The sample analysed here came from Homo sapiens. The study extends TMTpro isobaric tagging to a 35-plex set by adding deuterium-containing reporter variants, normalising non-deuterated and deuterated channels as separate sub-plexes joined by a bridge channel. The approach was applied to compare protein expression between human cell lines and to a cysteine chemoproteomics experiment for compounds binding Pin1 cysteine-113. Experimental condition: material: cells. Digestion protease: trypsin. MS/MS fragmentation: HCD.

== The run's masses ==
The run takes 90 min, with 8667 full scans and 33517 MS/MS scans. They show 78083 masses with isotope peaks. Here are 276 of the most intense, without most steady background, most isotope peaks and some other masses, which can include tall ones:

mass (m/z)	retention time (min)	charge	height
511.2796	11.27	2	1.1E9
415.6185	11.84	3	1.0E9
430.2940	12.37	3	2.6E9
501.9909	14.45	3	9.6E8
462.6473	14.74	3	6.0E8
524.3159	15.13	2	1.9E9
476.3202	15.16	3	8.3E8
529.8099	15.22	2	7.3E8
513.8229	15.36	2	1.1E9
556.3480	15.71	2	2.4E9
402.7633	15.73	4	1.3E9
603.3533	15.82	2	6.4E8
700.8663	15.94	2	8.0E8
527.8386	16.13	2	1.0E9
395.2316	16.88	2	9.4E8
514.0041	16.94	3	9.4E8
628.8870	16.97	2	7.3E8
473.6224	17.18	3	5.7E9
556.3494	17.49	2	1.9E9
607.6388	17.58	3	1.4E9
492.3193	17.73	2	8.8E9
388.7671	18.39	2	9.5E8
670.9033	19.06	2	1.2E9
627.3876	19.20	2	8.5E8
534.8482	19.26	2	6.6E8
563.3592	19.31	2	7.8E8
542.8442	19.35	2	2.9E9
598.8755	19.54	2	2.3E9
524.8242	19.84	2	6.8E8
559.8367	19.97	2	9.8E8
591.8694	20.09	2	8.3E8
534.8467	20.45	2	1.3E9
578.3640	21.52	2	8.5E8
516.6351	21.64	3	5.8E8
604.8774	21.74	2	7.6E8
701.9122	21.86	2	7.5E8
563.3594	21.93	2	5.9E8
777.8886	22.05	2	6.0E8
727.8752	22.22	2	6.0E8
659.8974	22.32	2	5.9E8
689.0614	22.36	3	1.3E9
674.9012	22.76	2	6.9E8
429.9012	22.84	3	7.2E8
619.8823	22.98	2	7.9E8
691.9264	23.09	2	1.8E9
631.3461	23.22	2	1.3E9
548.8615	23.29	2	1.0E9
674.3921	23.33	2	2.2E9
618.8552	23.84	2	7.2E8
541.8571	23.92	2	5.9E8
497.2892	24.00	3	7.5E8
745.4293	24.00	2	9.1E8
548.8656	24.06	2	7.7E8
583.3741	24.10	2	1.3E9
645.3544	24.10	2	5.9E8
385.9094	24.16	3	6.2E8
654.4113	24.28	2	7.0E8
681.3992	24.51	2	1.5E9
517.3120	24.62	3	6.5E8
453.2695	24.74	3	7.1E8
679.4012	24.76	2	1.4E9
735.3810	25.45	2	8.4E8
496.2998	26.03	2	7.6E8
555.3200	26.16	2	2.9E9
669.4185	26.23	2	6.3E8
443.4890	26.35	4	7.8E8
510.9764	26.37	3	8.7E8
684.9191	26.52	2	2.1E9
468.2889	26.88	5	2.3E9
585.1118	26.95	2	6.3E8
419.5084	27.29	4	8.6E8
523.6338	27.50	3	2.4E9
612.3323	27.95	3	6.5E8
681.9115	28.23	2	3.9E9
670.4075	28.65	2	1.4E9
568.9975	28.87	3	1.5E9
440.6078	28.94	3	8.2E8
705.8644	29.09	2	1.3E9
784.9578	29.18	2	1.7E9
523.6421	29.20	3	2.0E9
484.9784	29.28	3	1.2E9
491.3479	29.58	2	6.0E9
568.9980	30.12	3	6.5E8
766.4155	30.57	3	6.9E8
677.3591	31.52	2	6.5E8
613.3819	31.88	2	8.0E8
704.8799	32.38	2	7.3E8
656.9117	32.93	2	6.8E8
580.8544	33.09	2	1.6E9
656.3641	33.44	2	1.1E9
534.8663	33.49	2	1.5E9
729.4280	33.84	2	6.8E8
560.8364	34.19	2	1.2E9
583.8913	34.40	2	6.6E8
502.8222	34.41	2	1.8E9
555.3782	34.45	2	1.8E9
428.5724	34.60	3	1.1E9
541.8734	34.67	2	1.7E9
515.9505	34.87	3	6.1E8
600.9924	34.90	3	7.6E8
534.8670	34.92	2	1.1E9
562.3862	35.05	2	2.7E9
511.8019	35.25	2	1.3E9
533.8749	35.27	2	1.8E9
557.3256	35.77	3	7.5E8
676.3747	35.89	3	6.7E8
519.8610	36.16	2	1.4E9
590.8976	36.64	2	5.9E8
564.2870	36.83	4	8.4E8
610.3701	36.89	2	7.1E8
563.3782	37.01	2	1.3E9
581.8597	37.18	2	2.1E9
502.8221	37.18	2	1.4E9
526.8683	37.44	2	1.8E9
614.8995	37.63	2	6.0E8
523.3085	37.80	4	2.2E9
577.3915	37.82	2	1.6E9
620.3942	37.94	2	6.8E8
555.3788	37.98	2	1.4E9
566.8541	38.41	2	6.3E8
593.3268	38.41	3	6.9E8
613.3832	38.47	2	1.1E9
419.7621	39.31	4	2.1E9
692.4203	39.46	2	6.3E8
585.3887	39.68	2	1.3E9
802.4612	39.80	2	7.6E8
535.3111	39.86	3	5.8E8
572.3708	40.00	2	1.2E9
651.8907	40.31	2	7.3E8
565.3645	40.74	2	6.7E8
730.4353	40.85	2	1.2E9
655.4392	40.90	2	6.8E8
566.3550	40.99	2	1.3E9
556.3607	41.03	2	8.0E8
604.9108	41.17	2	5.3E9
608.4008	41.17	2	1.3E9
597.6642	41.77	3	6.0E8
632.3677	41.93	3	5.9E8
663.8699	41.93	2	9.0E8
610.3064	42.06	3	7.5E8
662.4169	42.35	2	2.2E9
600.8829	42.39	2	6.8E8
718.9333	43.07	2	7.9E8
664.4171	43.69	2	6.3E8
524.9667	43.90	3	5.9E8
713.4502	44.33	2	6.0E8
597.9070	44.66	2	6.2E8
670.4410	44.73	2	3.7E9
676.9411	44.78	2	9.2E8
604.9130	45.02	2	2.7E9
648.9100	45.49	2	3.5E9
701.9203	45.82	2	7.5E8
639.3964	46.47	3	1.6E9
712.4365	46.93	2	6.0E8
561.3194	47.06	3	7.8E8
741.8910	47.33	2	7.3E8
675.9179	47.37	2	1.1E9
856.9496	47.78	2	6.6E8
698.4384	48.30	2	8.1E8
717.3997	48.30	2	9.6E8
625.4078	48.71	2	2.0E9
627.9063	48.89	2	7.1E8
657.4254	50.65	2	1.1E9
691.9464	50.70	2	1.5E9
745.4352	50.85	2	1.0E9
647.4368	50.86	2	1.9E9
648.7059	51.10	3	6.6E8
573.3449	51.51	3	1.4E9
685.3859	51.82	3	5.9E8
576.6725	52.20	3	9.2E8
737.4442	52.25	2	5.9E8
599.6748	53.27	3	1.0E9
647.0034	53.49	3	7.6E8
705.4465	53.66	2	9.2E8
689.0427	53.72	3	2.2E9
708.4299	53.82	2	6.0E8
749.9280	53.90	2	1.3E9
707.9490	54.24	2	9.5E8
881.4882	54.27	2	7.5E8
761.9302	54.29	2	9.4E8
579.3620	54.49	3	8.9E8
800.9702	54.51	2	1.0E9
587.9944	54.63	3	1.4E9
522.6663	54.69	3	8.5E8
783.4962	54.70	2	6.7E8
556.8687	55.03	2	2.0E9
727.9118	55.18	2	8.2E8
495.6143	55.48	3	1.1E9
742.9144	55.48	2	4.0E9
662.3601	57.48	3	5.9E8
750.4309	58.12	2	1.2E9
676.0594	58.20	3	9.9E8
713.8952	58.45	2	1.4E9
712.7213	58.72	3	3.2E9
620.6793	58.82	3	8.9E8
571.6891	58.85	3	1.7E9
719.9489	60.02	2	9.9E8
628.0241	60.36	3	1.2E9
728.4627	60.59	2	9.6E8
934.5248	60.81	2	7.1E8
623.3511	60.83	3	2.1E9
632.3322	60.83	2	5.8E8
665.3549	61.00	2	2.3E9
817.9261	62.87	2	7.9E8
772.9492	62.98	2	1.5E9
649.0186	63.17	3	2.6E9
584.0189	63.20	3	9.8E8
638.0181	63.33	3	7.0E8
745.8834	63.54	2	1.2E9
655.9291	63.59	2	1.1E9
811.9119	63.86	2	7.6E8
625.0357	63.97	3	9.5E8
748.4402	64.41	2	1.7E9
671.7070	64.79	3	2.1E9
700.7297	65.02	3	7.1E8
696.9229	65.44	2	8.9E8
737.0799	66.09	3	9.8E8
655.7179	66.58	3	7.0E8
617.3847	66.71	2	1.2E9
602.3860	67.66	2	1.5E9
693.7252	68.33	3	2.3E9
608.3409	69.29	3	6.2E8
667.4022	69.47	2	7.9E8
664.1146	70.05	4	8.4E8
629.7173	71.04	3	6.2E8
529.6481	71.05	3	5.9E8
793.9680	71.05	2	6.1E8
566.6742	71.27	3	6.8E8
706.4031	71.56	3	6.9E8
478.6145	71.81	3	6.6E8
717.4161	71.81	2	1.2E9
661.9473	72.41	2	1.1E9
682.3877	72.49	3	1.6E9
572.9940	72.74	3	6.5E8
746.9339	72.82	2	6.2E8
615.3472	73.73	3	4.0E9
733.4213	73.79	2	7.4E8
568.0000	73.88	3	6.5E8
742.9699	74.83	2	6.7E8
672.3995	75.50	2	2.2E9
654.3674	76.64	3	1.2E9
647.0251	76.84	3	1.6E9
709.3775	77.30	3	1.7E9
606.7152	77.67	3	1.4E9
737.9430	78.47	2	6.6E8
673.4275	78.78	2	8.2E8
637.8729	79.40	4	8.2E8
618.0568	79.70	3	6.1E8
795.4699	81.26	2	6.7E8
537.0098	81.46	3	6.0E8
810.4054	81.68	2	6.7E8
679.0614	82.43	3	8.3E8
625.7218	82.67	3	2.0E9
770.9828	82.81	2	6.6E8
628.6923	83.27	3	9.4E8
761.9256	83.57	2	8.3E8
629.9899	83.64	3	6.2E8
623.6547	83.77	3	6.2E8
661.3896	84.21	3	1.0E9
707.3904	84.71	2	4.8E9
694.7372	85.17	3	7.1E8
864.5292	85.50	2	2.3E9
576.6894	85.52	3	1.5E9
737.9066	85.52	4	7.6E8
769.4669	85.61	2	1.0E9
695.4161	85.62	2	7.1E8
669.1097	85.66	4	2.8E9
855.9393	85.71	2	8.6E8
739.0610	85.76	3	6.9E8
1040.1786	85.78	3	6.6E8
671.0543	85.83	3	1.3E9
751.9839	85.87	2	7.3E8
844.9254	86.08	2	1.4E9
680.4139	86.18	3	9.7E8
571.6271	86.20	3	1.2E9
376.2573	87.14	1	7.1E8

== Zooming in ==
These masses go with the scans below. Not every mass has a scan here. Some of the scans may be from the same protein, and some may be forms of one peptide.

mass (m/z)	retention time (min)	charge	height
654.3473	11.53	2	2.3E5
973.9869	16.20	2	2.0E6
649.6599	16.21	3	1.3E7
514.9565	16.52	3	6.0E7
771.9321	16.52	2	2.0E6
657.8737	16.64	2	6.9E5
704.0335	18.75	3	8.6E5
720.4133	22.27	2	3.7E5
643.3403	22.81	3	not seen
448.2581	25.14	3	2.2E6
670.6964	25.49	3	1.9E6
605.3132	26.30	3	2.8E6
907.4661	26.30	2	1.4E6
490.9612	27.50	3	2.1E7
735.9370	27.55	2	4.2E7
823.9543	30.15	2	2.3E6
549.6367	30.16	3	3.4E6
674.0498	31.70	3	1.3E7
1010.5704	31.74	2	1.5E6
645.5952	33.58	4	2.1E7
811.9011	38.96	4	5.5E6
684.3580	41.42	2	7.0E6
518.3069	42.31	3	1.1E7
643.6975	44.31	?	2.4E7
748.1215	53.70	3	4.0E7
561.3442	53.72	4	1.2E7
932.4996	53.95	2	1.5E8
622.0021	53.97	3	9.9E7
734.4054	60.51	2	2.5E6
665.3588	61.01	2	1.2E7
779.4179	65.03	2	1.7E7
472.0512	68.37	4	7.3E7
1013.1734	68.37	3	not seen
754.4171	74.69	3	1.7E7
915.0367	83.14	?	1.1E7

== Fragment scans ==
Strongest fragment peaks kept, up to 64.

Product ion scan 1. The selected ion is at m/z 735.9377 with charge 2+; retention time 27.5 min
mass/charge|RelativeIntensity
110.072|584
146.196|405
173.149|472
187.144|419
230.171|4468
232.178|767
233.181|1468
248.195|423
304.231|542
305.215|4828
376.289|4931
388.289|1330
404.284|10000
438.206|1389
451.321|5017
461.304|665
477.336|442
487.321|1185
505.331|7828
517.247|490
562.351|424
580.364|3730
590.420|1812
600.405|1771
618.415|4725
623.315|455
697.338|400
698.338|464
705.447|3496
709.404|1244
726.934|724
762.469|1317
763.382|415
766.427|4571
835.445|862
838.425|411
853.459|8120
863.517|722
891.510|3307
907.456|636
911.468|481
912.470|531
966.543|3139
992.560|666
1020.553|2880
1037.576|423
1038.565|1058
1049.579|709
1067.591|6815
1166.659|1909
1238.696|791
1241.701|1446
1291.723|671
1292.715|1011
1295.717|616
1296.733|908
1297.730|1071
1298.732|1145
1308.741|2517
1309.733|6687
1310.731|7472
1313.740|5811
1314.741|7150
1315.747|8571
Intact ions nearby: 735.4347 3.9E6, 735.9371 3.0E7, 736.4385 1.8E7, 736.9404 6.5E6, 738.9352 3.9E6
Candidates, best first:
- (+304.21)-VTISGEEK(+304.21)	very high, 99%
From: AMP deaminase 2 (AMPD2, Q01433)
Peaks accounted for: tag ion at 305.215 | a1 at 376.289 | b1 at 404.284 | y1 at 451.321 | a2 at 477.336 | b2-H2O at 487.321 | b2 at 505.331 | y2-H2O at 562.351 | y2 at 580.364 | a3 at 590.420 | b3-H2O at 600.405 | b3 at 618.415 | b4 at 705.447 | y3 at 709.404 | prec-H2O^2 at 726.934 | b5 at 762.469 | y4 at 766.427 | y5-H2O at 835.445 | y5 at 853.459 | a6 at 863.517 | b6 at 891.510 | y6 at 966.543 | a7 at 992.560 | b7 at 1020.553 | y7-H2O at 1049.579 | y7 at 1067.591

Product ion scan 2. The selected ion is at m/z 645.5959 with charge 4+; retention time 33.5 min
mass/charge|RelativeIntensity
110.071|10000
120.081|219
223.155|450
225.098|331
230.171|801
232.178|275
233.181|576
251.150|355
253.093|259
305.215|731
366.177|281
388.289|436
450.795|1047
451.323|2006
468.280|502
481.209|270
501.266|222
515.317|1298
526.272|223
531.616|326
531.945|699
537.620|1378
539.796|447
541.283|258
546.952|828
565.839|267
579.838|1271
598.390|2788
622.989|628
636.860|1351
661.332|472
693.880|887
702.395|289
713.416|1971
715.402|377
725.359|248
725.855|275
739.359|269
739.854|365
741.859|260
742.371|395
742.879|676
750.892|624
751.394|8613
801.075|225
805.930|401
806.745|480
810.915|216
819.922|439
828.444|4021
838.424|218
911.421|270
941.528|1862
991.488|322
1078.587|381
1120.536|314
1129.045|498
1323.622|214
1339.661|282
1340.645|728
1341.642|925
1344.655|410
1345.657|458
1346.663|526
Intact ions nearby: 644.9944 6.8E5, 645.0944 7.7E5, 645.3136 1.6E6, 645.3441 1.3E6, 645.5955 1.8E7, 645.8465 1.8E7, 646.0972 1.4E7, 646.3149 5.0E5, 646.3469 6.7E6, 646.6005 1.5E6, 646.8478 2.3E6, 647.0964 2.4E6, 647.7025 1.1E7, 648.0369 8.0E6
Candidates, best first:
- (+304.21)-YK(+304.21)EENNDHLDDFK(+304.21)	very high, 99%
From: Ubiquitin carboxyl-terminal hydrolase 8 (USP8, P40818)
Peaks accounted for: Imm-H at 110.071 | Imm-F at 120.081 | internal HL-CO at 223.155 | internal DH-CO at 225.098 | internal HL at 251.150 | internal DH at 253.093 | tag ion at 305.215 | internal DHL at 366.177 | b2^2 at 450.795 | y1 at 451.323 | b1 at 468.280 | internal DHLD at 481.209 | b3^2 at 515.317 | y6^2 at 539.796 | b8^3 at 546.952 | b4^2 at 579.838 | y2 at 598.390 | b10^3 at 622.989 | b5^2 at 636.860 | b11^3 at 661.332 | b6^2 at 693.880 | y3 at 713.416 | b7-NH3^2 at 742.879 | b7^2 at 751.394 | b8-H2O^2 at 810.915 | b8^2 at 819.922 | y4 at 828.444 | y5 at 941.528 | b11^2 at 991.488 | y6 at 1078.587

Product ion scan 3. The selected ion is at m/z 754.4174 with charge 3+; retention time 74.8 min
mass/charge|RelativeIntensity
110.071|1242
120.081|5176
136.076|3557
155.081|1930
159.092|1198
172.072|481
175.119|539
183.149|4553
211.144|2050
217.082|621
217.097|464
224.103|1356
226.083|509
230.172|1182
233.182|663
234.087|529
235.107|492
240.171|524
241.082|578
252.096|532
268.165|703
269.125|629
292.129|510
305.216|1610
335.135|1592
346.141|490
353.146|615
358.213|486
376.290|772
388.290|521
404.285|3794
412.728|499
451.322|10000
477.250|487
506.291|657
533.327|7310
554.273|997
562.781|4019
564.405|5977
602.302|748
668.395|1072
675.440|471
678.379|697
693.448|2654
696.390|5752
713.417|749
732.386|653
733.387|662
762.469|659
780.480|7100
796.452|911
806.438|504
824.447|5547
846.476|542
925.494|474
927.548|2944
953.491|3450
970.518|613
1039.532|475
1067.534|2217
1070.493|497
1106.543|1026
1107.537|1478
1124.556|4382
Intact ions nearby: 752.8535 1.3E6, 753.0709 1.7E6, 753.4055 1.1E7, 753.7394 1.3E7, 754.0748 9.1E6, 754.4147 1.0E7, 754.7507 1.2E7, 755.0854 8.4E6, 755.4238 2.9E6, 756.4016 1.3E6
Candidates, best first:
- (+304.21)-VEYQENGPLFSELK(+304.21)	very high, 99%
From: Serine/threonine-protein kinase VRK2 (VRK2, Q86Y07)
Peaks accounted for: Imm-F at 120.081 | Imm-Y at 136.076 | internal GP at 155.081 | internal NG at 172.072 | internal PL-CO at 183.149 | internal PL at 211.144 | internal SE at 217.082 | internal FS-H2O at 217.097 | internal FS at 235.107 | internal GPL at 268.165 | internal NGP at 269.125 | internal YQ at 292.129 | tag ion at 305.216 | internal PLF at 358.213 | a1 at 376.290 | b1 at 404.285 | y1 at 451.322 | b2 at 533.327 | y2 at 564.405 | a3 at 668.395 | y3-H2O at 675.440 | b3-H2O at 678.379 | y3 at 693.448 | b3 at 696.390 | y4-H2O at 762.469 | y4 at 780.480 | a4 at 796.452 | b4-H2O at 806.438 | b4 at 824.447 | a5 at 925.494 | y5 at 927.548 | b5 at 953.491 | b6 at 1067.534 | b7-H2O at 1106.543 | b7-NH3 at 1107.537 | b7 at 1124.556

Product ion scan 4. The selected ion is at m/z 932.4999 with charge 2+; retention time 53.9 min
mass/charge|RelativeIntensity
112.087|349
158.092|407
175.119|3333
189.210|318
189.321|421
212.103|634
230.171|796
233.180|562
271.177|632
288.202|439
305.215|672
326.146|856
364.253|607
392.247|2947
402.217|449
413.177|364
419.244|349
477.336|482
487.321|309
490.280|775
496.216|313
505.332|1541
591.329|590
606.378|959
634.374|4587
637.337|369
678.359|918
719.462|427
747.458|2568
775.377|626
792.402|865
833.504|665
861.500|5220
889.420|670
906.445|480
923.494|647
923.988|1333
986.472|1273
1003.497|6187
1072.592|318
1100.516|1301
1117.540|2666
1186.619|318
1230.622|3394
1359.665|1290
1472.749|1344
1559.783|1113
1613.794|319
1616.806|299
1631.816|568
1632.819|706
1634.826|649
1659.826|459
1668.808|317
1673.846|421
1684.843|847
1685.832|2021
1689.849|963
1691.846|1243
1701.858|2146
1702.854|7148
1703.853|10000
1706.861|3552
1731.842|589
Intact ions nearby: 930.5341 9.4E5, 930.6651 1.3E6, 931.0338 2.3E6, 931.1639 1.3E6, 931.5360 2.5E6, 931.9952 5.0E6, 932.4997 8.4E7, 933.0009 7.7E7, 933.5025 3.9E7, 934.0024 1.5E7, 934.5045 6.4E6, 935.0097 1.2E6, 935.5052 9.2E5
Candidates, best first:
- (+304.21)-SLELNPNNSTAMLR	very high, 99%
From: Protein SGT1 homolog (SUGT1, Q9Y2Z0)
Peaks accounted for: Imm-R-NH3 at 112.087 | y1-NH3 at 158.092 | y1 at 175.119 | internal NP at 212.103 | y2-NH3 at 271.177 | y2 at 288.202 | tag ion at 305.215 | internal NPN at 326.146 | a1 at 364.253 | b1 at 392.247 | y3-NH3 at 402.217 | internal PNNS at 413.177 | y3 at 419.244 | a2 at 477.336 | b2-H2O at 487.321 | y4 at 490.280 | b2 at 505.332 | y5 at 591.329 | a3 at 606.378 | b3 at 634.374 | y6 at 678.359 | a4 at 719.462 | b4 at 747.458 | y7-NH3 at 775.377 | y7 at 792.402 | a5 at 833.504 | b5 at 861.500 | y8-NH3 at 889.420 | y8 at 906.445 | prec-H2O^2 at 923.494 | prec-NH3^2 at 923.988 | y9-NH3 at 986.472 | y9 at 1003.497 | b7 at 1072.592 | y10-NH3 at 1100.516 | y10 at 1117.540 | y11 at 1230.622 | y12 at 1359.665 | y13 at 1472.749 | b12-NH3 at 1559.783

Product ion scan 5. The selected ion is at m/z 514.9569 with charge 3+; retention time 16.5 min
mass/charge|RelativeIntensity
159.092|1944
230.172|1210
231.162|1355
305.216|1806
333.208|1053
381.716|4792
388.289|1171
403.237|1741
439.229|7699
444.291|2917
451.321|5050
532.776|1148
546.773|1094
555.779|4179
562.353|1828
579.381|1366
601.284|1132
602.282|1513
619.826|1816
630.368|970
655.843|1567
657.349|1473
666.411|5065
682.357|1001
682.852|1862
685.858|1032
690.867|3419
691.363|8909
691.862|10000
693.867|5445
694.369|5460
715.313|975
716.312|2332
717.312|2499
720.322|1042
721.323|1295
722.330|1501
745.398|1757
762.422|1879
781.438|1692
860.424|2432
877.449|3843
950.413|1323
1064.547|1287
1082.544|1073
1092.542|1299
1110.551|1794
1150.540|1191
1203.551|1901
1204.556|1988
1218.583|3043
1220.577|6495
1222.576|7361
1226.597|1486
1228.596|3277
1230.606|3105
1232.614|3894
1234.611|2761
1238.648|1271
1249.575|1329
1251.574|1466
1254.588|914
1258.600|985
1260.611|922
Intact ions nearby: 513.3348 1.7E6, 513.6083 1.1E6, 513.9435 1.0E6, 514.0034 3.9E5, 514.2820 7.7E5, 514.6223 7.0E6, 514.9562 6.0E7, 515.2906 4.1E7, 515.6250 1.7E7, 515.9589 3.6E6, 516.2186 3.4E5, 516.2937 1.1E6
Candidates, best first:
- (+304.21)-RWDDSQK(+304.21)	very high, 99%
From: Hsp90 co-chaperone Cdc37 (CDC37, Q16543)
Peaks accounted for: Imm-W at 159.092 | b1^2 at 231.162 | tag ion at 305.216 | b3^2 at 381.716 | b4^2 at 439.229 | y1 at 451.321 | y6-H2O^2 at 532.776 | b6^2 at 546.773 | y2-NH3 at 562.353 | y2 at 579.381 | b2-NH3 at 630.368 | y3 at 666.411 | b3-NH3 at 745.398 | b3 at 762.422 | y4 at 781.438 | b4-NH3 at 860.424 | b4 at 877.449 | a6 at 1064.547 | y6 at 1082.544 | b6 at 1092.542

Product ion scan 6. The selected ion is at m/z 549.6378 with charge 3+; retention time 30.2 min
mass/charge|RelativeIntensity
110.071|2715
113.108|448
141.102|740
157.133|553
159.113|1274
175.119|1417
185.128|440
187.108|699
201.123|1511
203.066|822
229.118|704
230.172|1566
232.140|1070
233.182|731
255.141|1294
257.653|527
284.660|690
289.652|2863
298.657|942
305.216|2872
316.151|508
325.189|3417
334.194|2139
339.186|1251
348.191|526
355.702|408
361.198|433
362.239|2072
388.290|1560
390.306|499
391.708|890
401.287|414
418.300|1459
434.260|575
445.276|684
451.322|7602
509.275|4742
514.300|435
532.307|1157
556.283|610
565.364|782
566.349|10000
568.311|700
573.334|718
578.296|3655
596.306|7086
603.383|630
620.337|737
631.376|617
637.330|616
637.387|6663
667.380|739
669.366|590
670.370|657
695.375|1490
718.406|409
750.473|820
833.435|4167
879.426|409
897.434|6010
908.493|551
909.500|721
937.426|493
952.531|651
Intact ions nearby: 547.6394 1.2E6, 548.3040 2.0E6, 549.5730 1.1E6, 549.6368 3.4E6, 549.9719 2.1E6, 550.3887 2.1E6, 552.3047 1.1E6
Candidates, best first:
- (+304.21)-GM(+15.99)SVSDLADK(+304.21)	very high, 99%
From: MICOS complex subunit MIC60 (IMMT, Q16891)
Peaks accounted for: internal LA-CO at 157.133 | internal SV-CO at 159.113 | internal LA at 185.128 | internal SV at 187.108 | internal DL-CO at 201.123 | internal SD at 203.066 | internal DL at 229.118 | tag ion at 305.216 | internal SDL at 316.151 | b1 at 362.239 | b2-CH4SO at 445.276 | y1 at 451.322 | b2 at 509.275 | b3-CH4SO at 532.307 | y2 at 566.349 | a3 at 568.311 | b3-H2O at 578.296 | b3 at 596.306 | b4-CH4SO at 631.376 | y3 at 637.387 | a4 at 667.380 | b4 at 695.375 | b5-CH4SO at 718.406 | y4 at 750.473 | b6-CH4SO at 833.435 | b6-H2O at 879.426 | b6 at 897.434 | y6 at 952.531

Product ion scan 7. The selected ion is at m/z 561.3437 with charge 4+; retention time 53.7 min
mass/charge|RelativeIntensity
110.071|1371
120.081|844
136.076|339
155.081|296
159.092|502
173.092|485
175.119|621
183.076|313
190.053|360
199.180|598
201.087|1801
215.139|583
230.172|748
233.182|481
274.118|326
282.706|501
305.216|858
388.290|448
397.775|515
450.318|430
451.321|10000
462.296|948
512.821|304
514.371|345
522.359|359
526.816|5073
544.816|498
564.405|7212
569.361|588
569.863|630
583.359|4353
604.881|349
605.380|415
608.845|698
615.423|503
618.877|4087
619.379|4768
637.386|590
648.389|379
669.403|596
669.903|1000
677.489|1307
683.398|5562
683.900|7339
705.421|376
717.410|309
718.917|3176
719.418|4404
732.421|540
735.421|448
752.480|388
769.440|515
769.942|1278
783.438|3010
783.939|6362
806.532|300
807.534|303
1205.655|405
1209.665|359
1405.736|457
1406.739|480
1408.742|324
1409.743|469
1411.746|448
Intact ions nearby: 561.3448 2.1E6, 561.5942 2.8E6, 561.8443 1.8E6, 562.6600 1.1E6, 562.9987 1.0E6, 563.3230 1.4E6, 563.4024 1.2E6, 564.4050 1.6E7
Candidates, best first:
- (+304.21)-GK(+304.21)EELAEAEIIK(+304.21)	very high, 99%
From: Integrator complex subunit 13 (INTS13, Q9NVM9)
Peaks accounted for: internal AE-CO at 173.092 | internal AE-H2O at 183.076 | internal AE at 201.087 | y2^2 at 282.706 | tag ion at 305.216 | b2^2 at 397.775 | y1 at 451.321 | b3^2 at 462.296 | b4^2 at 526.816 | y2 at 564.405 | b5^2 at 583.359 | b6^2 at 618.877 | b6^2+i at 619.379 | y3 at 677.489 | b7^2 at 683.398 | b7^2+i at 683.900 | b8^2 at 718.917 | b8^2+i at 719.418 | b9^2 at 783.438 | y4 at 806.532 | y4+i at 807.534

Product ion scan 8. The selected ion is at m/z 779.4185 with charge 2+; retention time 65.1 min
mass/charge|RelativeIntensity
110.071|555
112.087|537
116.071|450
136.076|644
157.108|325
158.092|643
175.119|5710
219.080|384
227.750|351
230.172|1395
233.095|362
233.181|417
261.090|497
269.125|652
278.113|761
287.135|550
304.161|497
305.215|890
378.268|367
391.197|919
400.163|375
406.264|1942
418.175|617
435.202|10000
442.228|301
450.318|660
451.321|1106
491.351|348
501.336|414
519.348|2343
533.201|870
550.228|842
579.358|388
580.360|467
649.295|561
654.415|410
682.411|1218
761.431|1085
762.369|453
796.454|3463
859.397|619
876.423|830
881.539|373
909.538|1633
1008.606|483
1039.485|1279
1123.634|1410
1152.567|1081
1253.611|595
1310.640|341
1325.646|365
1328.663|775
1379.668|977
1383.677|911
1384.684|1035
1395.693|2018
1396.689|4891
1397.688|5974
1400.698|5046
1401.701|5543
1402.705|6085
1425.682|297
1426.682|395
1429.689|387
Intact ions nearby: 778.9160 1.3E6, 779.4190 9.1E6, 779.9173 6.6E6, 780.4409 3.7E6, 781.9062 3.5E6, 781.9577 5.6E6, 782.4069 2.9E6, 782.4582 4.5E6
Candidates, best first:
- (+304.21)-TIYNLVDMER	very high, 99%
From: Integrator complex subunit 13 (INTS13, Q9NVM9)
Peaks accounted for: Imm-R-NH3 at 112.087 | Imm-Y at 136.076 | y1-H2O at 157.108 | y1-NH3 at 158.092 | y1 at 175.119 | internal ME-CO at 233.095 | internal ME at 261.090 | internal YN at 278.113 | y2-NH3 at 287.135 | y2 at 304.161 | tag ion at 305.215 | a1 at 378.268 | internal IYN at 391.197 | b1 at 406.264 | y3-NH3 at 418.175 | y3 at 435.202 | internal NLVD at 442.228 | a2 at 491.351 | b2-H2O at 501.336 | b2 at 519.348 | y4-NH3 at 533.201 | y4 at 550.228 | y5 at 649.295 | a3 at 654.415 | b3 at 682.411 | b4 at 796.454 | y7-NH3 at 859.397 | y7 at 876.423 | a5 at 881.539 | b5 at 909.538 | b6 at 1008.606 | y8 at 1039.485 | b7 at 1123.634 | y9 at 1152.567

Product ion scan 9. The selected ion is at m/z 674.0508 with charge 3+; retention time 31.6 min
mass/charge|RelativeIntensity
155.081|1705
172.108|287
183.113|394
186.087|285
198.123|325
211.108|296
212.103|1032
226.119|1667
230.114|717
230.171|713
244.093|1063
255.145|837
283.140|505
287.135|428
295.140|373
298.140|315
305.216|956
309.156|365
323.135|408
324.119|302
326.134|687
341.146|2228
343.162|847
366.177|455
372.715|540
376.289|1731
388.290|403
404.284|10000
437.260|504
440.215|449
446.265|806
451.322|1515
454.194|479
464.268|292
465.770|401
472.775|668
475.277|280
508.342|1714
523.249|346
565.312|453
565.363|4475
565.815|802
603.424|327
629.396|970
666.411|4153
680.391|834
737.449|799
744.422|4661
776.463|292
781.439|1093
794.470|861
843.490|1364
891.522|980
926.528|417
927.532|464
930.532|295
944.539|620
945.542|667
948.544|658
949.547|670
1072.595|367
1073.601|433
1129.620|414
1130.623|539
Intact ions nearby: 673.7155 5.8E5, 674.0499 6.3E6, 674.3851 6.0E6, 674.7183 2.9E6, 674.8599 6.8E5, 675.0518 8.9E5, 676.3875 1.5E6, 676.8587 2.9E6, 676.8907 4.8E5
Candidates, best first:
- (+304.21)-VPQDVTQGPGATGGK(+304.21)	very high, 99%
From: Zinc finger protein 444 (ZNF444, Q8N0Y2)
Peaks accounted for: internal GP at 155.081 | internal QG at 186.087 | internal PQ-CO at 198.123 | internal GPG at 212.103 | internal PQ at 226.119 | internal TQ at 230.114 | internal QD at 244.093 | internal QGP at 283.140 | internal TQG at 287.135 | tag ion at 305.216 | internal PQD at 341.146 | internal QDV at 343.162 | a1 at 376.289 | b1 at 404.284 | y7-H2O^2 at 437.260 | internal PQDV at 440.215 | y7^2 at 446.265 | y1 at 451.322 | y8-H2O^2 at 465.770 | y2 at 508.342 | y3 at 565.363 | b3 at 629.396 | y4 at 666.411 | y5 at 737.449 | b4 at 744.422 | y6-H2O at 776.463 | y6 at 794.470 | b5 at 843.490 | y7 at 891.522 | b6-H2O at 926.528 | b6-H2O+i at 927.532 | y8-H2O at 930.532 | b6 at 944.539 | b6+i at 945.542 | y8 at 948.544 | y8+i at 949.547 | b7 at 1072.595 | b7+i at 1073.601 | b8 at 1129.620 | b8+i at 1130.623

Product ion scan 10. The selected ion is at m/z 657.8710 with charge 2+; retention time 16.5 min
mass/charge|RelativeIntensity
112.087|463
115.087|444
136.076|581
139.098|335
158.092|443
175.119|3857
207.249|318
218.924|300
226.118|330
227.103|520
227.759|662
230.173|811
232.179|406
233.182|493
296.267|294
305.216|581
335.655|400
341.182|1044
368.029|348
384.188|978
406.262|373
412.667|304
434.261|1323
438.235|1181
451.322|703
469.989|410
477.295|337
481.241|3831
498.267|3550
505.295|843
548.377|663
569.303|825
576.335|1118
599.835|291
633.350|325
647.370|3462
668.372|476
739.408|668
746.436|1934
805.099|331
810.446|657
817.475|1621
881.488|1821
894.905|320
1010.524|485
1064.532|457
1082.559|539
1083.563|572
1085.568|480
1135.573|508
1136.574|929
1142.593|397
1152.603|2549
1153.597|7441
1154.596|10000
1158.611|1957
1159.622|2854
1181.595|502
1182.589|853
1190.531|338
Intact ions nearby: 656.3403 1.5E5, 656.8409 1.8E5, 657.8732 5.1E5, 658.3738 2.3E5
Candidates, best first:
- (+304.21)-EAAAVAPPER	very high, 99%
From: Neurabin-2 (PPP1R9B, Q96SB3)
Peaks accounted for: Imm-R-NH3 at 112.087 | y1-NH3 at 158.092 | y1 at 175.119 | tag ion at 305.216 | y3-NH3 at 384.188 | a1 at 406.262 | b1 at 434.261 | a2 at 477.295 | y4-NH3 at 481.241 | y4 at 498.267 | b2 at 505.295 | y5 at 569.303 | b3 at 576.335 | b4 at 647.370 | y6 at 668.372 | y7 at 739.408 | b5 at 746.436 | y8 at 810.446 | b6 at 817.475 | y9 at 881.488

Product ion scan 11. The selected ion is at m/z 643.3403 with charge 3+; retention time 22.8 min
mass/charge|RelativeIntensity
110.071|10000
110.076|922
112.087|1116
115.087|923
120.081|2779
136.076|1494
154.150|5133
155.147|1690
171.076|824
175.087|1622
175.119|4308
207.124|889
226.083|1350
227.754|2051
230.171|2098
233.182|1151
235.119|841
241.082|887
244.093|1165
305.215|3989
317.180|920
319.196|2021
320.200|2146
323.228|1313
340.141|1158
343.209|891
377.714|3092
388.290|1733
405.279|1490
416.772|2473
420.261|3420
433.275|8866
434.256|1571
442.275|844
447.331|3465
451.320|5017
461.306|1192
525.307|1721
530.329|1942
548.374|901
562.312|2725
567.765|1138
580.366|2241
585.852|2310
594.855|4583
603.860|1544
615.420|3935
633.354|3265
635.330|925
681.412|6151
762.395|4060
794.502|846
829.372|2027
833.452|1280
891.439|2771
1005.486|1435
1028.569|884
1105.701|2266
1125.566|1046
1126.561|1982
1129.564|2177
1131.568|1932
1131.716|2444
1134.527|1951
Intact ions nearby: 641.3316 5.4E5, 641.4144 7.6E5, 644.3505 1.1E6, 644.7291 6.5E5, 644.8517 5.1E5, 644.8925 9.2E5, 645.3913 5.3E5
Candidates, best first:
- (+304.21)-QEAEENEITEK(+304.21)	very high, 99%
From: Ubiquitin carboxyl-terminal hydrolase 8 (USP8, P40818)
Peaks accounted for: tag ion at 305.215 | a1 at 405.279 | b1 at 433.275 | y1 at 451.320 | b2 at 562.312 | y2 at 580.366 | b3 at 633.354 | y3 at 681.412 | b4 at 762.395 | y4 at 794.502 | b5 at 891.439 | b6 at 1005.486 | b7 at 1134.527

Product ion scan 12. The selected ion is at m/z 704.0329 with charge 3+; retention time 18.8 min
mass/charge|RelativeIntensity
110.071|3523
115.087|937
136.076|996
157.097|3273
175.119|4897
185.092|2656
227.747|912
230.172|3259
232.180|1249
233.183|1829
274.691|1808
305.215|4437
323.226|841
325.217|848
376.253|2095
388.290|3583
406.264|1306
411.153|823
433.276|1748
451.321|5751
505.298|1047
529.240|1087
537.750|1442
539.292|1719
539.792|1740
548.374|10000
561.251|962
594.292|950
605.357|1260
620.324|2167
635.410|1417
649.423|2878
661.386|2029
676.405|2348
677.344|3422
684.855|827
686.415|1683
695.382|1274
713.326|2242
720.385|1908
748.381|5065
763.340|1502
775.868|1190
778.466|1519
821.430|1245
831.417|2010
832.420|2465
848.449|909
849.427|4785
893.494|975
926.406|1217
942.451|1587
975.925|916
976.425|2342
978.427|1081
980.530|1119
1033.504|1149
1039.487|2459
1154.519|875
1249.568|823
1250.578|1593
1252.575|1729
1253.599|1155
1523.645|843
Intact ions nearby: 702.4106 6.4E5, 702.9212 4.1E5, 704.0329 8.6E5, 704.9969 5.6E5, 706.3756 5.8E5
Candidates, best first:
- (+304.21)-AEDGATPSPSN(+0.98)ETPK(+304.21)	very high, 99%
From: Myristoylated alanine-rich C-kinase substrate (MARCKS, P29966)
Peaks accounted for: y2^2 at 274.691 | tag ion at 305.215 | y3^2 at 325.217 | b1 at 376.253 | y1 at 451.321 | b2 at 505.298 | y7^2 at 539.292 | y7^2+i at 539.792 | y2 at 548.374 | b3 at 620.324 | y3 at 649.423 | b4 at 677.344 | a5 at 720.385 | b5 at 748.381 | y4 at 778.466 | a6 at 821.430 | b6-H2O at 831.417 | b6 at 849.427 | y5 at 893.494 | y6 at 980.530

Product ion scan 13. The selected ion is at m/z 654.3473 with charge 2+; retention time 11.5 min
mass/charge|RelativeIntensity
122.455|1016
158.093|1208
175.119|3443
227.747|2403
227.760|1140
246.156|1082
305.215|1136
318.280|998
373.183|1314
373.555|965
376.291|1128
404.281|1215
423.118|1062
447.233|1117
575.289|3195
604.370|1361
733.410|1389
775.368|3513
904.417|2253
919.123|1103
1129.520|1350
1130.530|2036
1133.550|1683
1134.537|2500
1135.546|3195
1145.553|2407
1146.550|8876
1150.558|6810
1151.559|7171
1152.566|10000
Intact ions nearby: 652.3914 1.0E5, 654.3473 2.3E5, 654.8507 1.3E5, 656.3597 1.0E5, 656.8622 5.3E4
Candidates, best first:
- (+304.21)-VEAEAGGSGAR	very high, 99%
From: TSC22 domain family protein 4 (TSC22D4, Q9Y3Q8)
Peaks accounted for: y1-NH3 at 158.093 | y1 at 175.119 | y2 at 246.156 | tag ion at 305.215 | y4-NH3 at 373.183 | a1 at 376.291 | b1 at 404.281 | y5 at 447.233 | y7 at 575.289 | b3 at 604.370 | b4 at 733.410 | y9 at 775.368 | y10 at 904.417

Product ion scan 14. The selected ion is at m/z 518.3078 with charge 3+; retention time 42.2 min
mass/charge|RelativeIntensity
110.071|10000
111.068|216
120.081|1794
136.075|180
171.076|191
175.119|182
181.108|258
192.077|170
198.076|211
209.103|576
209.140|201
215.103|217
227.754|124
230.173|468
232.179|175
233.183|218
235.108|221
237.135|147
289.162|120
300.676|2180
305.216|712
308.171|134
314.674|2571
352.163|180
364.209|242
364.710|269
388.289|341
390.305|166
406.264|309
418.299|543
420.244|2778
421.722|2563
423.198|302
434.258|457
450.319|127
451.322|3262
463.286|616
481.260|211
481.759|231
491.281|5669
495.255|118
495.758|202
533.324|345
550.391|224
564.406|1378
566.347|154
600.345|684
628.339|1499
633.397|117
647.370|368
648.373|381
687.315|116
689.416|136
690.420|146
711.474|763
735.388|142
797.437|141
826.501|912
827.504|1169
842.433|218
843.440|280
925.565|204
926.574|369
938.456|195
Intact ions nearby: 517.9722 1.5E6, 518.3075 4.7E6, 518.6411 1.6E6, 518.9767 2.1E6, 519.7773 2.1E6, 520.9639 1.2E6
Candidates, best first:
- (+304.21)-DAHVDFLK(+304.21)	high, 90%
From: Integrator complex subunit 13 (INTS13, Q9NVM9)
Peaks accounted for: Imm-H at 110.071 | Imm-F at 120.081 | internal AH-CO at 181.108 | internal AH at 209.103 | internal HV-CO at 209.140 | internal VD at 215.103 | internal HV at 237.135 | tag ion at 305.216 | internal AHV at 308.171 | b3^2 at 314.674 | internal HVD at 352.163 | b4^2 at 364.209 | b1 at 420.244 | b5^2 at 421.722 | internal AHVD at 423.198 | y1 at 451.322 | y5^2 at 463.286 | b2 at 491.281 | b6^2 at 495.255 | y2 at 564.406 | a3 at 600.345 | b3 at 628.339 | y3 at 711.474 | y4 at 826.501 | b5 at 842.433 | y5 at 925.565

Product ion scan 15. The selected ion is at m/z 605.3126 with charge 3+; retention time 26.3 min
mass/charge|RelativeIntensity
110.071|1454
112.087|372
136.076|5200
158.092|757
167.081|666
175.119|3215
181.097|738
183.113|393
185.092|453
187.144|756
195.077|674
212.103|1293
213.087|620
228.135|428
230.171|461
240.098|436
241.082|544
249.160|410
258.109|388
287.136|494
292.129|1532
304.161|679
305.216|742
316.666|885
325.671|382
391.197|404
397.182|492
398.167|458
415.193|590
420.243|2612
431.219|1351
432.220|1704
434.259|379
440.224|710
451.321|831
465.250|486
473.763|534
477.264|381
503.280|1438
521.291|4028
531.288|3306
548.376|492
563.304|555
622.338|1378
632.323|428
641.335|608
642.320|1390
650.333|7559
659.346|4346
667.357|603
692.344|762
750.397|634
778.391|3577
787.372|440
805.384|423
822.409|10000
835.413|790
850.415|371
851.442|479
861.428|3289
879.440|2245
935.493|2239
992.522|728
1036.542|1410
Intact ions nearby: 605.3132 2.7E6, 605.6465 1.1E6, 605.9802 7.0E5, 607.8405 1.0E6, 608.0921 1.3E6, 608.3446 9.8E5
Candidates, best first:
- (+304.21)-DTEQTLYQVQER	very high, 99%
From: Laminin subunit beta-2 (LAMB2, P55268)
Peaks accounted for: Imm-R-NH3 at 112.087 | Imm-Y at 136.076 | y1-NH3 at 158.092 | y1 at 175.119 | internal QV at 228.135 | internal EQ-H2O at 240.098 | internal EQ at 258.109 | y2-NH3 at 287.136 | internal YQ at 292.129 | y2 at 304.161 | tag ion at 305.216 | internal YQV at 391.197 | y3-NH3 at 415.193 | b1 at 420.243 | y3 at 432.220 | b2-H2O at 503.280 | b2 at 521.291 | y4 at 531.288 | a3 at 622.338 | b3-H2O at 632.323 | y5-H2O at 641.335 | y5-NH3 at 642.320 | b3 at 650.333 | y5 at 659.346 | a4 at 750.397 | b4 at 778.391 | y6-NH3 at 805.384 | y6 at 822.409 | a5 at 851.442 | b5-H2O at 861.428 | b5 at 879.440 | y7 at 935.493 | b6 at 992.522 | y8 at 1036.542

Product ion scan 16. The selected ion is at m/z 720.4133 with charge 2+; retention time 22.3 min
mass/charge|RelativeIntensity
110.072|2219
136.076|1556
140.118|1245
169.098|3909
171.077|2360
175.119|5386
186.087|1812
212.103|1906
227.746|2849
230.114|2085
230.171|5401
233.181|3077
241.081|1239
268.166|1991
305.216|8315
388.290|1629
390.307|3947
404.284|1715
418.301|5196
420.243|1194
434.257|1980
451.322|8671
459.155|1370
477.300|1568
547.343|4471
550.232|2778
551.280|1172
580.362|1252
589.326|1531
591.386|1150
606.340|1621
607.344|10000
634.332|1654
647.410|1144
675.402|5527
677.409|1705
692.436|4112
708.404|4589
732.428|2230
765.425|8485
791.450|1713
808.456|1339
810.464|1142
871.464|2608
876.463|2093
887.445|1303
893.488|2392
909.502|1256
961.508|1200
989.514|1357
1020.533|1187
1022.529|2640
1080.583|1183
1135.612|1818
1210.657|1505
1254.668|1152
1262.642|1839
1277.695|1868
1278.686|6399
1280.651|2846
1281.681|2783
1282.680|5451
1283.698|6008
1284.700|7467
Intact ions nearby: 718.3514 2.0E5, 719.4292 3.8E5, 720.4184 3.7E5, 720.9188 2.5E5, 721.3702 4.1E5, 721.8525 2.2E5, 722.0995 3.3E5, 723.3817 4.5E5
Candidates, best first:
- (+304.21)-LEQGPC(+57.02)K(+304.21)	very high, 98%
From: G protein-coupled receptor kinase 6 (GRK6, P43250)
Peaks accounted for: tag ion at 305.216 | a1 at 390.307 | b1 at 418.301 | y1 at 451.322 | b2 at 547.343 | a3 at 647.410 | b3 at 675.402 | y3 at 708.404 | b4 at 732.428 | y4 at 765.425 | y5-NH3 at 876.463 | y5 at 893.488 | a6 at 961.508 | b6 at 989.514 | y6 at 1022.529

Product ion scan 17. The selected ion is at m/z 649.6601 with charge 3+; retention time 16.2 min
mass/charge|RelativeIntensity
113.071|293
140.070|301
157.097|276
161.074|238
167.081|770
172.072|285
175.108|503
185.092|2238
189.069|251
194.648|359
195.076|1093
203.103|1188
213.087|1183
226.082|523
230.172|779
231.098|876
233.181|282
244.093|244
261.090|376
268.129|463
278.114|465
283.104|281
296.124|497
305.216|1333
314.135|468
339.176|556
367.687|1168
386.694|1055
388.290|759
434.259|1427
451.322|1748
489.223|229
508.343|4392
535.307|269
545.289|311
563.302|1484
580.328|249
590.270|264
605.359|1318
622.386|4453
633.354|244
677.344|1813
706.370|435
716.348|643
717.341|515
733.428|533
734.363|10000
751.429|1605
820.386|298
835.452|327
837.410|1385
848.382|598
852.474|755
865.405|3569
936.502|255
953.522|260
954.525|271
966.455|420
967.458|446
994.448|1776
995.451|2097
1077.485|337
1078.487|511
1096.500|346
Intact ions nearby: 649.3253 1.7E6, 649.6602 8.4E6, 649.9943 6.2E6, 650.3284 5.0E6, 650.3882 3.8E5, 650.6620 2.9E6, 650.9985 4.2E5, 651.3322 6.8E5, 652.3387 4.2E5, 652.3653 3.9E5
Candidates, best first:
- (+304.21)-EENGMETTENGK(+304.21)	very high, 99%
From: Integrator complex subunit 13 (INTS13, Q9NVM9)
Peaks accounted for: internal GM-CO at 161.074 | internal NG at 172.072 | internal TT-CO at 175.108 | internal TT-H2O at 185.092 | internal GM at 189.069 | internal TT at 203.103 | internal ET-H2O at 213.087 | internal EN-H2O at 226.082 | internal ET at 231.098 | internal EN at 244.093 | internal ME at 261.090 | tag ion at 305.216 | b1 at 434.259 | y1 at 451.322 | y2 at 508.343 | a2 at 535.307 | b2-H2O at 545.289 | b2 at 563.302 | y3-NH3 at 605.359 | y3 at 622.386 | b3 at 677.344 | a4 at 706.370 | b4-H2O at 716.348 | b4-NH3 at 717.341 | b4 at 734.363 | y4 at 751.429 | y5-NH3 at 835.452 | a5 at 837.410 | b5-NH3 at 848.382 | y5 at 852.474 | b5 at 865.405 | y6-NH3 at 936.502 | y6 at 953.522 | y6+i at 954.525 | a6 at 966.455 | a6+i at 967.458 | b6 at 994.448 | b6+i at 995.451 | b7-H2O at 1077.485

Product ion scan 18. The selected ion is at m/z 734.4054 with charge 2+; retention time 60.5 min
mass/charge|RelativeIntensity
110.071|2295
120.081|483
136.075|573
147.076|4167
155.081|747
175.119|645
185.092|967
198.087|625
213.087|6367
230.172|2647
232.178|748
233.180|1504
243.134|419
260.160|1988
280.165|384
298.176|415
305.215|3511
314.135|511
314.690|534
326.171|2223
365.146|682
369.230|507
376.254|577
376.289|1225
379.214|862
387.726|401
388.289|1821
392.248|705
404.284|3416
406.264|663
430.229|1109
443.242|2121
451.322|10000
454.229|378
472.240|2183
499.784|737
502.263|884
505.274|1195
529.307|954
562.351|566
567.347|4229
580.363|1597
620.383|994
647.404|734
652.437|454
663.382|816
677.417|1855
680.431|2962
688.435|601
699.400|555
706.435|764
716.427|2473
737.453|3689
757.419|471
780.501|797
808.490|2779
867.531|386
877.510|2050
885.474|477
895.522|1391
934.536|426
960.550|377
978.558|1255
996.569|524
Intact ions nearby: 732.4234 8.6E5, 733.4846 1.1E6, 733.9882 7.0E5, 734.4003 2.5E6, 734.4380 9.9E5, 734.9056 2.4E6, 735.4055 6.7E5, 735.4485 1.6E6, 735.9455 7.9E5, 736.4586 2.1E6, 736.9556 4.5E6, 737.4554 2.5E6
Candidates, best first:
- (+304.21)-VYLGASTPDLQ	very high, 99%
From: Sulfiredoxin-1 (SRXN1, Q9BYN0)
Peaks accounted for: Imm-Y at 136.075 | y1 at 147.076 | y2-NH3 at 243.134 | y2 at 260.160 | tag ion at 305.215 | internal TPD at 314.135 | internal PDL at 326.171 | a1 at 376.289 | b1 at 404.284 | y4-H2O at 454.229 | y4 at 472.240 | b2 at 567.347 | a3 at 652.437 | b3 at 680.431 | b4 at 737.453 | b5 at 808.490 | a6 at 867.531 | b6-H2O at 877.510 | b6 at 895.522 | b7-H2O at 978.558 | b7 at 996.569

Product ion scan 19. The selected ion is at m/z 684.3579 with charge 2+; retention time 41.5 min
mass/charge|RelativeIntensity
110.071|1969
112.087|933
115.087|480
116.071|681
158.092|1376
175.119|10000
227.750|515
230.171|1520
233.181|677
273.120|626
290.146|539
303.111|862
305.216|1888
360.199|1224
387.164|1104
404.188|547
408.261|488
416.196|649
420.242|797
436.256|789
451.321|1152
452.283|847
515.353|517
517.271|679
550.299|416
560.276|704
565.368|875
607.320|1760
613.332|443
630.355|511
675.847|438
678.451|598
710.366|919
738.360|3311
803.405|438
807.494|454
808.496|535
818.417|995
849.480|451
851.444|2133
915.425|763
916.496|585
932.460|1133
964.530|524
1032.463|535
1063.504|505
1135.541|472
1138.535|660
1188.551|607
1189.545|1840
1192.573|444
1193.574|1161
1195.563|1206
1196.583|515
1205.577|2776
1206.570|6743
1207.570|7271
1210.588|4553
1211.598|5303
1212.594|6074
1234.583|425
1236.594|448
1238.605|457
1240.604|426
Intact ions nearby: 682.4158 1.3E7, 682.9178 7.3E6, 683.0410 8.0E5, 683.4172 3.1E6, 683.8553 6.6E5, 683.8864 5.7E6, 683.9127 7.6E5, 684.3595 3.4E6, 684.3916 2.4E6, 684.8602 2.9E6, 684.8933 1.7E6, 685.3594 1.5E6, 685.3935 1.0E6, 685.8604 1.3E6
Candidates, best first:
- (+304.21)-MNGMLLNDR	very high, 99%
From: Polyadenylate-binding protein 1 (PABPC1, P11940) (or a close relative)
Peaks accounted for: Imm-R-NH3 at 112.087 | y1-NH3 at 158.092 | y1 at 175.119 | y2-NH3 at 273.120 | y2 at 290.146 | internal NGM at 303.111 | tag ion at 305.216 | y3-NH3 at 387.164 | y3 at 404.188 | a1 at 408.261 | internal NGML at 416.196 | b1 at 436.256 | y4 at 517.271 | b2 at 550.299 | b3 at 607.320 | y5-NH3 at 613.332 | y5 at 630.355 | prec-NH3^2 at 675.847 | a4 at 710.366 | b4 at 738.360 | y7 at 818.417 | b5 at 851.444 | y8-NH3 at 915.425 | y8 at 932.460 | b6 at 964.530

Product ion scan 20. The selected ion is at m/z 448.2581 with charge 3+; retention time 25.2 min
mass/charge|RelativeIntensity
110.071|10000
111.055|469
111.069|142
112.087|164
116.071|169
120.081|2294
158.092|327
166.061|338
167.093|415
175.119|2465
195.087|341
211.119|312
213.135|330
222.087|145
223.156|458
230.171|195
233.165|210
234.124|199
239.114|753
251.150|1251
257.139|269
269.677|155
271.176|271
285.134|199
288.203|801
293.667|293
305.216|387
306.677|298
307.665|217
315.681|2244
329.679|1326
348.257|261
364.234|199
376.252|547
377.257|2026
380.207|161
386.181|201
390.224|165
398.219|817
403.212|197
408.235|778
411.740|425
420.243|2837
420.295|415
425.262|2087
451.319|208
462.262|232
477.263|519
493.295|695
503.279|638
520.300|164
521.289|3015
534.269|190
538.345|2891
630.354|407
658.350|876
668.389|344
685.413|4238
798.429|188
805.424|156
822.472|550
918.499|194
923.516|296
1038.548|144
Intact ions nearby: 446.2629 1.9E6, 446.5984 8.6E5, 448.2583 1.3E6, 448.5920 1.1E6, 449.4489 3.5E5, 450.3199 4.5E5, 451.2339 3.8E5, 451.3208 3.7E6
Candidates, best first:
- (+304.21)-DTHFLHLR	very high, 99%
From: Netrin receptor UNC5B (UNC5B, Q8IZJ1)
Peaks accounted for: Imm-H at 110.071 | Imm-R-NH3 at 112.087 | Imm-F at 120.081 | y1-NH3 at 158.092 | y1 at 175.119 | internal TH-CO at 211.119 | y3^2 at 213.135 | internal LH-CO at 223.156 | internal TH at 239.114 | internal LH at 251.150 | internal HF-CO at 257.139 | y4^2 at 269.677 | y2-NH3 at 271.176 | internal HF at 285.134 | y2 at 288.203 | tag ion at 305.216 | b3^2 at 329.679 | internal LHL at 364.234 | internal THF at 386.181 | internal HFL at 398.219 | b4^2 at 403.212 | y3-NH3 at 408.235 | y6^2 at 411.740 | b1 at 420.243 | y3 at 425.262 | y7^2 at 462.262 | a2 at 493.295 | b2-H2O at 503.279 | b2 at 521.289 | y4 at 538.345 | a3 at 630.354 | b3 at 658.350 | y5-NH3 at 668.389 | y5 at 685.413 | b4 at 805.424 | y6 at 822.472 | b5 at 918.499 | y7 at 923.516

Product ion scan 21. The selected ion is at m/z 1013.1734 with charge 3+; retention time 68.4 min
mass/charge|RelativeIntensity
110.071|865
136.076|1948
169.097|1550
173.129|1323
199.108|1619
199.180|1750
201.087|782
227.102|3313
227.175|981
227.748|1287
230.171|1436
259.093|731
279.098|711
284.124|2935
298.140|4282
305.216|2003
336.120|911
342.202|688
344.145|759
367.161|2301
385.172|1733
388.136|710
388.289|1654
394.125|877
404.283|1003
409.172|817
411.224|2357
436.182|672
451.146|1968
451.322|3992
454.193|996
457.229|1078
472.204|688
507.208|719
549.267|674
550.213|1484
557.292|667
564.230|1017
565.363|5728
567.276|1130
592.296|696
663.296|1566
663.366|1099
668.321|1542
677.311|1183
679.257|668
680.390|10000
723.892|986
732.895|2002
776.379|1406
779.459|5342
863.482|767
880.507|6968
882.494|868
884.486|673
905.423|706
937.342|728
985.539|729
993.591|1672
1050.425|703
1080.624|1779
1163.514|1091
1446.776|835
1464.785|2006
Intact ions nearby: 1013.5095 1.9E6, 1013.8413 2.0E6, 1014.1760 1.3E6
Candidates, best first:
- LIDDYGVEEEPAELPEGTSLTVDNK(+304.21)	very high, 99%
From: Transcriptional activator protein Pur-alpha (PURA, Q00577)
Peaks accounted for: Imm-Y at 136.076 | internal PA at 169.097 | internal EP-CO at 199.108 | a2 at 199.180 | internal AE at 201.087 | internal EP at 227.102 | b2 at 227.175 | internal EE at 259.093 | internal DY at 279.098 | internal PEG at 284.124 | internal EPA at 298.140 | tag ion at 305.216 | internal DYG at 336.120 | b3 at 342.202 | internal IDD at 344.145 | internal PEGT at 385.172 | internal EEE at 388.136 | internal DDY at 394.125 | internal PAEL at 411.224 | internal DDYG at 451.146 | y1 at 451.322 | b4 at 457.229 | internal PEGTS at 472.204 | internal IDDY at 507.208 | y2 at 565.363 | y3-NH3 at 663.366 | b6 at 677.311 | y3 at 680.390 | y11-H2O^2 at 723.892 | y11^2 at 732.895 | b7 at 776.379 | y4 at 779.459 | y5-NH3 at 863.482 | y5 at 880.507 | b8 at 905.423 | y6 at 993.591 | y7 at 1080.624 | b10 at 1163.514 | y11-H2O at 1446.776 | y11 at 1464.785

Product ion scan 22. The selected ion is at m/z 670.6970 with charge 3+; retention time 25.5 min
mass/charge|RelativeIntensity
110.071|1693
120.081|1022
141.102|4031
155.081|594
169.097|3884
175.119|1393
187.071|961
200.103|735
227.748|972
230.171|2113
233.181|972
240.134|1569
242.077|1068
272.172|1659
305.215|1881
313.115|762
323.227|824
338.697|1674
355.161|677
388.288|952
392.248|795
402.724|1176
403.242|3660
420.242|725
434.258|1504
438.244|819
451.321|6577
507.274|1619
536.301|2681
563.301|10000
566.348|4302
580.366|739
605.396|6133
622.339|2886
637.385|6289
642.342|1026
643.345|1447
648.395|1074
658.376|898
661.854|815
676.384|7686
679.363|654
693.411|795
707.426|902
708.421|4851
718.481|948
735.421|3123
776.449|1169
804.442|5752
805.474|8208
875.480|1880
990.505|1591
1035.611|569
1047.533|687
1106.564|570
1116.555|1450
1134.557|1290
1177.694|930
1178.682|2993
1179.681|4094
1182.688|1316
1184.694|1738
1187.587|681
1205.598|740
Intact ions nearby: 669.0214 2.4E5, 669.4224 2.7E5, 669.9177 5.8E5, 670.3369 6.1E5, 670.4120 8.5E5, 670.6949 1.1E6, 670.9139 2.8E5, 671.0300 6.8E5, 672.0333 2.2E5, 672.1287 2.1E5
Candidates, best first:
- (+304.21)-EELQAN(+0.98)GSAPAADK(+304.21)	very high, 99%
From: Myristoylated alanine-rich C-kinase substrate (MARCKS, P29966)
Peaks accounted for: internal AP-CO at 141.102 | internal AP at 169.097 | internal AN(+0.98) at 187.071 | internal QA at 200.103 | internal APA at 240.134 | tag ion at 305.215 | internal PAAD at 355.161 | y5^2 at 403.242 | b1 at 434.258 | y1 at 451.321 | b2 at 563.301 | y2 at 566.348 | y3 at 637.385 | a3 at 648.395 | b3-H2O at 658.376 | b3 at 676.384 | y4 at 708.421 | a4 at 776.449 | b4 at 804.442 | y5 at 805.474 | b5 at 875.480 | b6 at 990.505 | b7 at 1047.533 | a8 at 1106.564 | b8-H2O at 1116.555 | b8 at 1134.557 | b9-H2O at 1187.587 | b9 at 1205.598

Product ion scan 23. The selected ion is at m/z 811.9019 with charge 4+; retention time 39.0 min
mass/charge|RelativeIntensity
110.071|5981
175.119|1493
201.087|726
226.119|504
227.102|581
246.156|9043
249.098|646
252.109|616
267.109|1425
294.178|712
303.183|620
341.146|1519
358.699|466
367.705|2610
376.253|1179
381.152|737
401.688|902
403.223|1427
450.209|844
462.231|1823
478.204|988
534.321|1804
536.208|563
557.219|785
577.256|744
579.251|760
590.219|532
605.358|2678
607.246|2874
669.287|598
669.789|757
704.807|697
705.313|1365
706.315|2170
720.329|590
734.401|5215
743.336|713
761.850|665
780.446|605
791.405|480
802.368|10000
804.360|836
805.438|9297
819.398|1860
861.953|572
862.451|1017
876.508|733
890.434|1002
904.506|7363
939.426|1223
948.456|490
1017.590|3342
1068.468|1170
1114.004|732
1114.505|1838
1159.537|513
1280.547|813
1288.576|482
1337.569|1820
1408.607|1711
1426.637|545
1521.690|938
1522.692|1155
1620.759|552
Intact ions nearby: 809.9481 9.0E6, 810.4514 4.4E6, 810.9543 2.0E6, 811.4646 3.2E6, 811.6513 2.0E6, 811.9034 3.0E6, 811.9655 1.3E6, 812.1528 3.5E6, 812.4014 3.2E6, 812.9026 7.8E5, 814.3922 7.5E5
Candidates, best first:
- (+304.21)-AGTAEAVIPENHEVLAGPDEHPQDTDAR with an M+1 precursor	high, 95%
From: Ubiquitin carboxyl-terminal hydrolase MINDY-1 (MINDY1, Q8N5J2)
Peaks accounted for: Imm-H at 110.071 | y1 at 175.119 | internal AE at 201.087 | internal PQ at 226.119 | internal PE at 227.102 | y2 at 246.156 | internal HE-H2O at 249.098 | internal NH at 252.109 | internal HE at 267.109 | internal PEN at 341.146 | b1 at 376.253 | internal ENH at 381.152 | y7^2 at 401.688 | y4 at 462.231 | internal PENH at 478.204 | b3 at 534.321 | internal PQDTD at 557.219 | y5 at 577.256 | b4 at 605.358 | internal PENHE at 607.246 | y12^2 at 669.287 | y12^2+i at 669.789 | y13^2 at 704.807 | y6 at 705.313 | internal PENHEV at 706.315 | b5 at 734.401 | y7 at 802.368 | b6 at 805.438 | b14^2 at 861.953 | b14^2+i at 862.451 | a7 at 876.508 | b7 at 904.506 | y8 at 939.426 | b8 at 1017.590 | y9 at 1068.468 | y20^2 at 1114.004 | y20^2+i at 1114.505 | y11 at 1280.547 | y12 at 1337.569 | y13 at 1408.607 | y14 at 1521.690 | y14+i at 1522.692 | y15 at 1620.759

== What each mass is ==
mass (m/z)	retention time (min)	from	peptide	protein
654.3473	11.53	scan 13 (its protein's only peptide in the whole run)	(+304.21)-VEAEAGGSGAR	TSC22D4 (rests on one peptide)
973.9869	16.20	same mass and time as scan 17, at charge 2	(+304.21)-EENGMETTENGK(+304.21)	INTS13
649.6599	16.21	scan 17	(+304.21)-EENGMETTENGK(+304.21)	INTS13
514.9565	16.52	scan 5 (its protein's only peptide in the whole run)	(+304.21)-RWDDSQK(+304.21)	CDC37 (rests on one peptide)
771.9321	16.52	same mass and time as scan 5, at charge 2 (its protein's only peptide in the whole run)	(+304.21)-RWDDSQK(+304.21)	CDC37 (rests on one peptide)
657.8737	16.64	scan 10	(+304.21)-EAAAVAPPER	PPP1R9B
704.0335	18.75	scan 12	(+304.21)-AEDGATPSPSN(+0.98)ETPK(+304.21)	MARCKS
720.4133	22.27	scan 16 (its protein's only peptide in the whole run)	(+304.21)-LEQGPC(+57.02)K(+304.21)	GRK6 (rests on one peptide)
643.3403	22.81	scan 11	(+304.21)-QEAEENEITEK(+304.21)	USP8
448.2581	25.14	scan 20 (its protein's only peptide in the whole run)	(+304.21)-DTHFLHLR	UNC5B (rests on one peptide)
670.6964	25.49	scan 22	(+304.21)-EELQAN(+0.98)GSAPAADK(+304.21)	MARCKS
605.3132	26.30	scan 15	(+304.21)-DTEQTLYQVQER	LAMB2
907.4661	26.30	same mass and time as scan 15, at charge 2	(+304.21)-DTEQTLYQVQER	LAMB2
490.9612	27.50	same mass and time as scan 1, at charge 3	(+304.21)-VTISGEEK(+304.21)	AMPD2
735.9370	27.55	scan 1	(+304.21)-VTISGEEK(+304.21)	AMPD2
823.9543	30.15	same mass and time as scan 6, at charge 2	(+304.21)-GM(+15.99)SVSDLADK(+304.21)	IMMT
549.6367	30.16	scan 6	(+304.21)-GM(+15.99)SVSDLADK(+304.21)	IMMT
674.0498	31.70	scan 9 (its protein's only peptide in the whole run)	(+304.21)-VPQDVTQGPGATGGK(+304.21)	ZNF444 (rests on one peptide)
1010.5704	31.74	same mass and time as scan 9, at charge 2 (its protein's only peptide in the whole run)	(+304.21)-VPQDVTQGPGATGGK(+304.21)	ZNF444 (rests on one peptide)
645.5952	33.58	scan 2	(+304.21)-YK(+304.21)EENNDHLDDFK(+304.21)	USP8
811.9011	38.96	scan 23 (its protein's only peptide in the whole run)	(+304.21)-AGTAEAVIPENHEVLAGPDEHPQDTDAR with an M+1 precursor	MINDY1 (rests on one peptide)
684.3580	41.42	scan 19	(+304.21)-MNGMLLNDR	PABPC1 (or a close relative)
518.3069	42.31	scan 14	(+304.21)-DAHVDFLK(+304.21)	INTS13
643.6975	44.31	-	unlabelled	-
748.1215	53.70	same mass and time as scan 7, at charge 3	(+304.21)-GK(+304.21)EELAEAEIIK(+304.21)	INTS13
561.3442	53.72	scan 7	(+304.21)-GK(+304.21)EELAEAEIIK(+304.21)	INTS13
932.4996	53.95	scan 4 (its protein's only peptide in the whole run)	(+304.21)-SLELNPNNSTAMLR	SUGT1 (rests on one peptide)
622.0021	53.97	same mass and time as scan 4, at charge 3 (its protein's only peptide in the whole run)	(+304.21)-SLELNPNNSTAMLR	SUGT1 (rests on one peptide)
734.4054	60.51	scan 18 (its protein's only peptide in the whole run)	(+304.21)-VYLGASTPDLQ	SRXN1 (rests on one peptide)
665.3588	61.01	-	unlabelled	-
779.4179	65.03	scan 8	(+304.21)-TIYNLVDMER	INTS13
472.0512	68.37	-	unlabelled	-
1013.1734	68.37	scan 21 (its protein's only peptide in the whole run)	LIDDYGVEEEPAELPEGTSLTVDNK(+304.21)	PURA (rests on one peptide)
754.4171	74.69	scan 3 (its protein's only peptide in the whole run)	(+304.21)-VEYQENGPLFSELK(+304.21)	VRK2 (rests on one peptide)
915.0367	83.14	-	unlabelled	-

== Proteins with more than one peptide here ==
- Scans 2 and 11: 2 peptides of Ubiquitin carboxyl-terminal hydrolase 8 (USP8, P40818). These scans cover residues 507-517 and 893-905 of its 1118 residues.
- Scans 7, 8, 14 and 17: 4 peptides of Integrator complex subunit 13 (INTS13, Q9NVM9). These scans cover residues 288-295, 497-506, 610-621 and 691-702 of its 706 residues.
- Scans 12 and 22: 2 peptides of Myristoylated alanine-rich C-kinase substrate (MARCKS, P29966). These scans cover residues 56-69 and 138-152 of its 332 residues.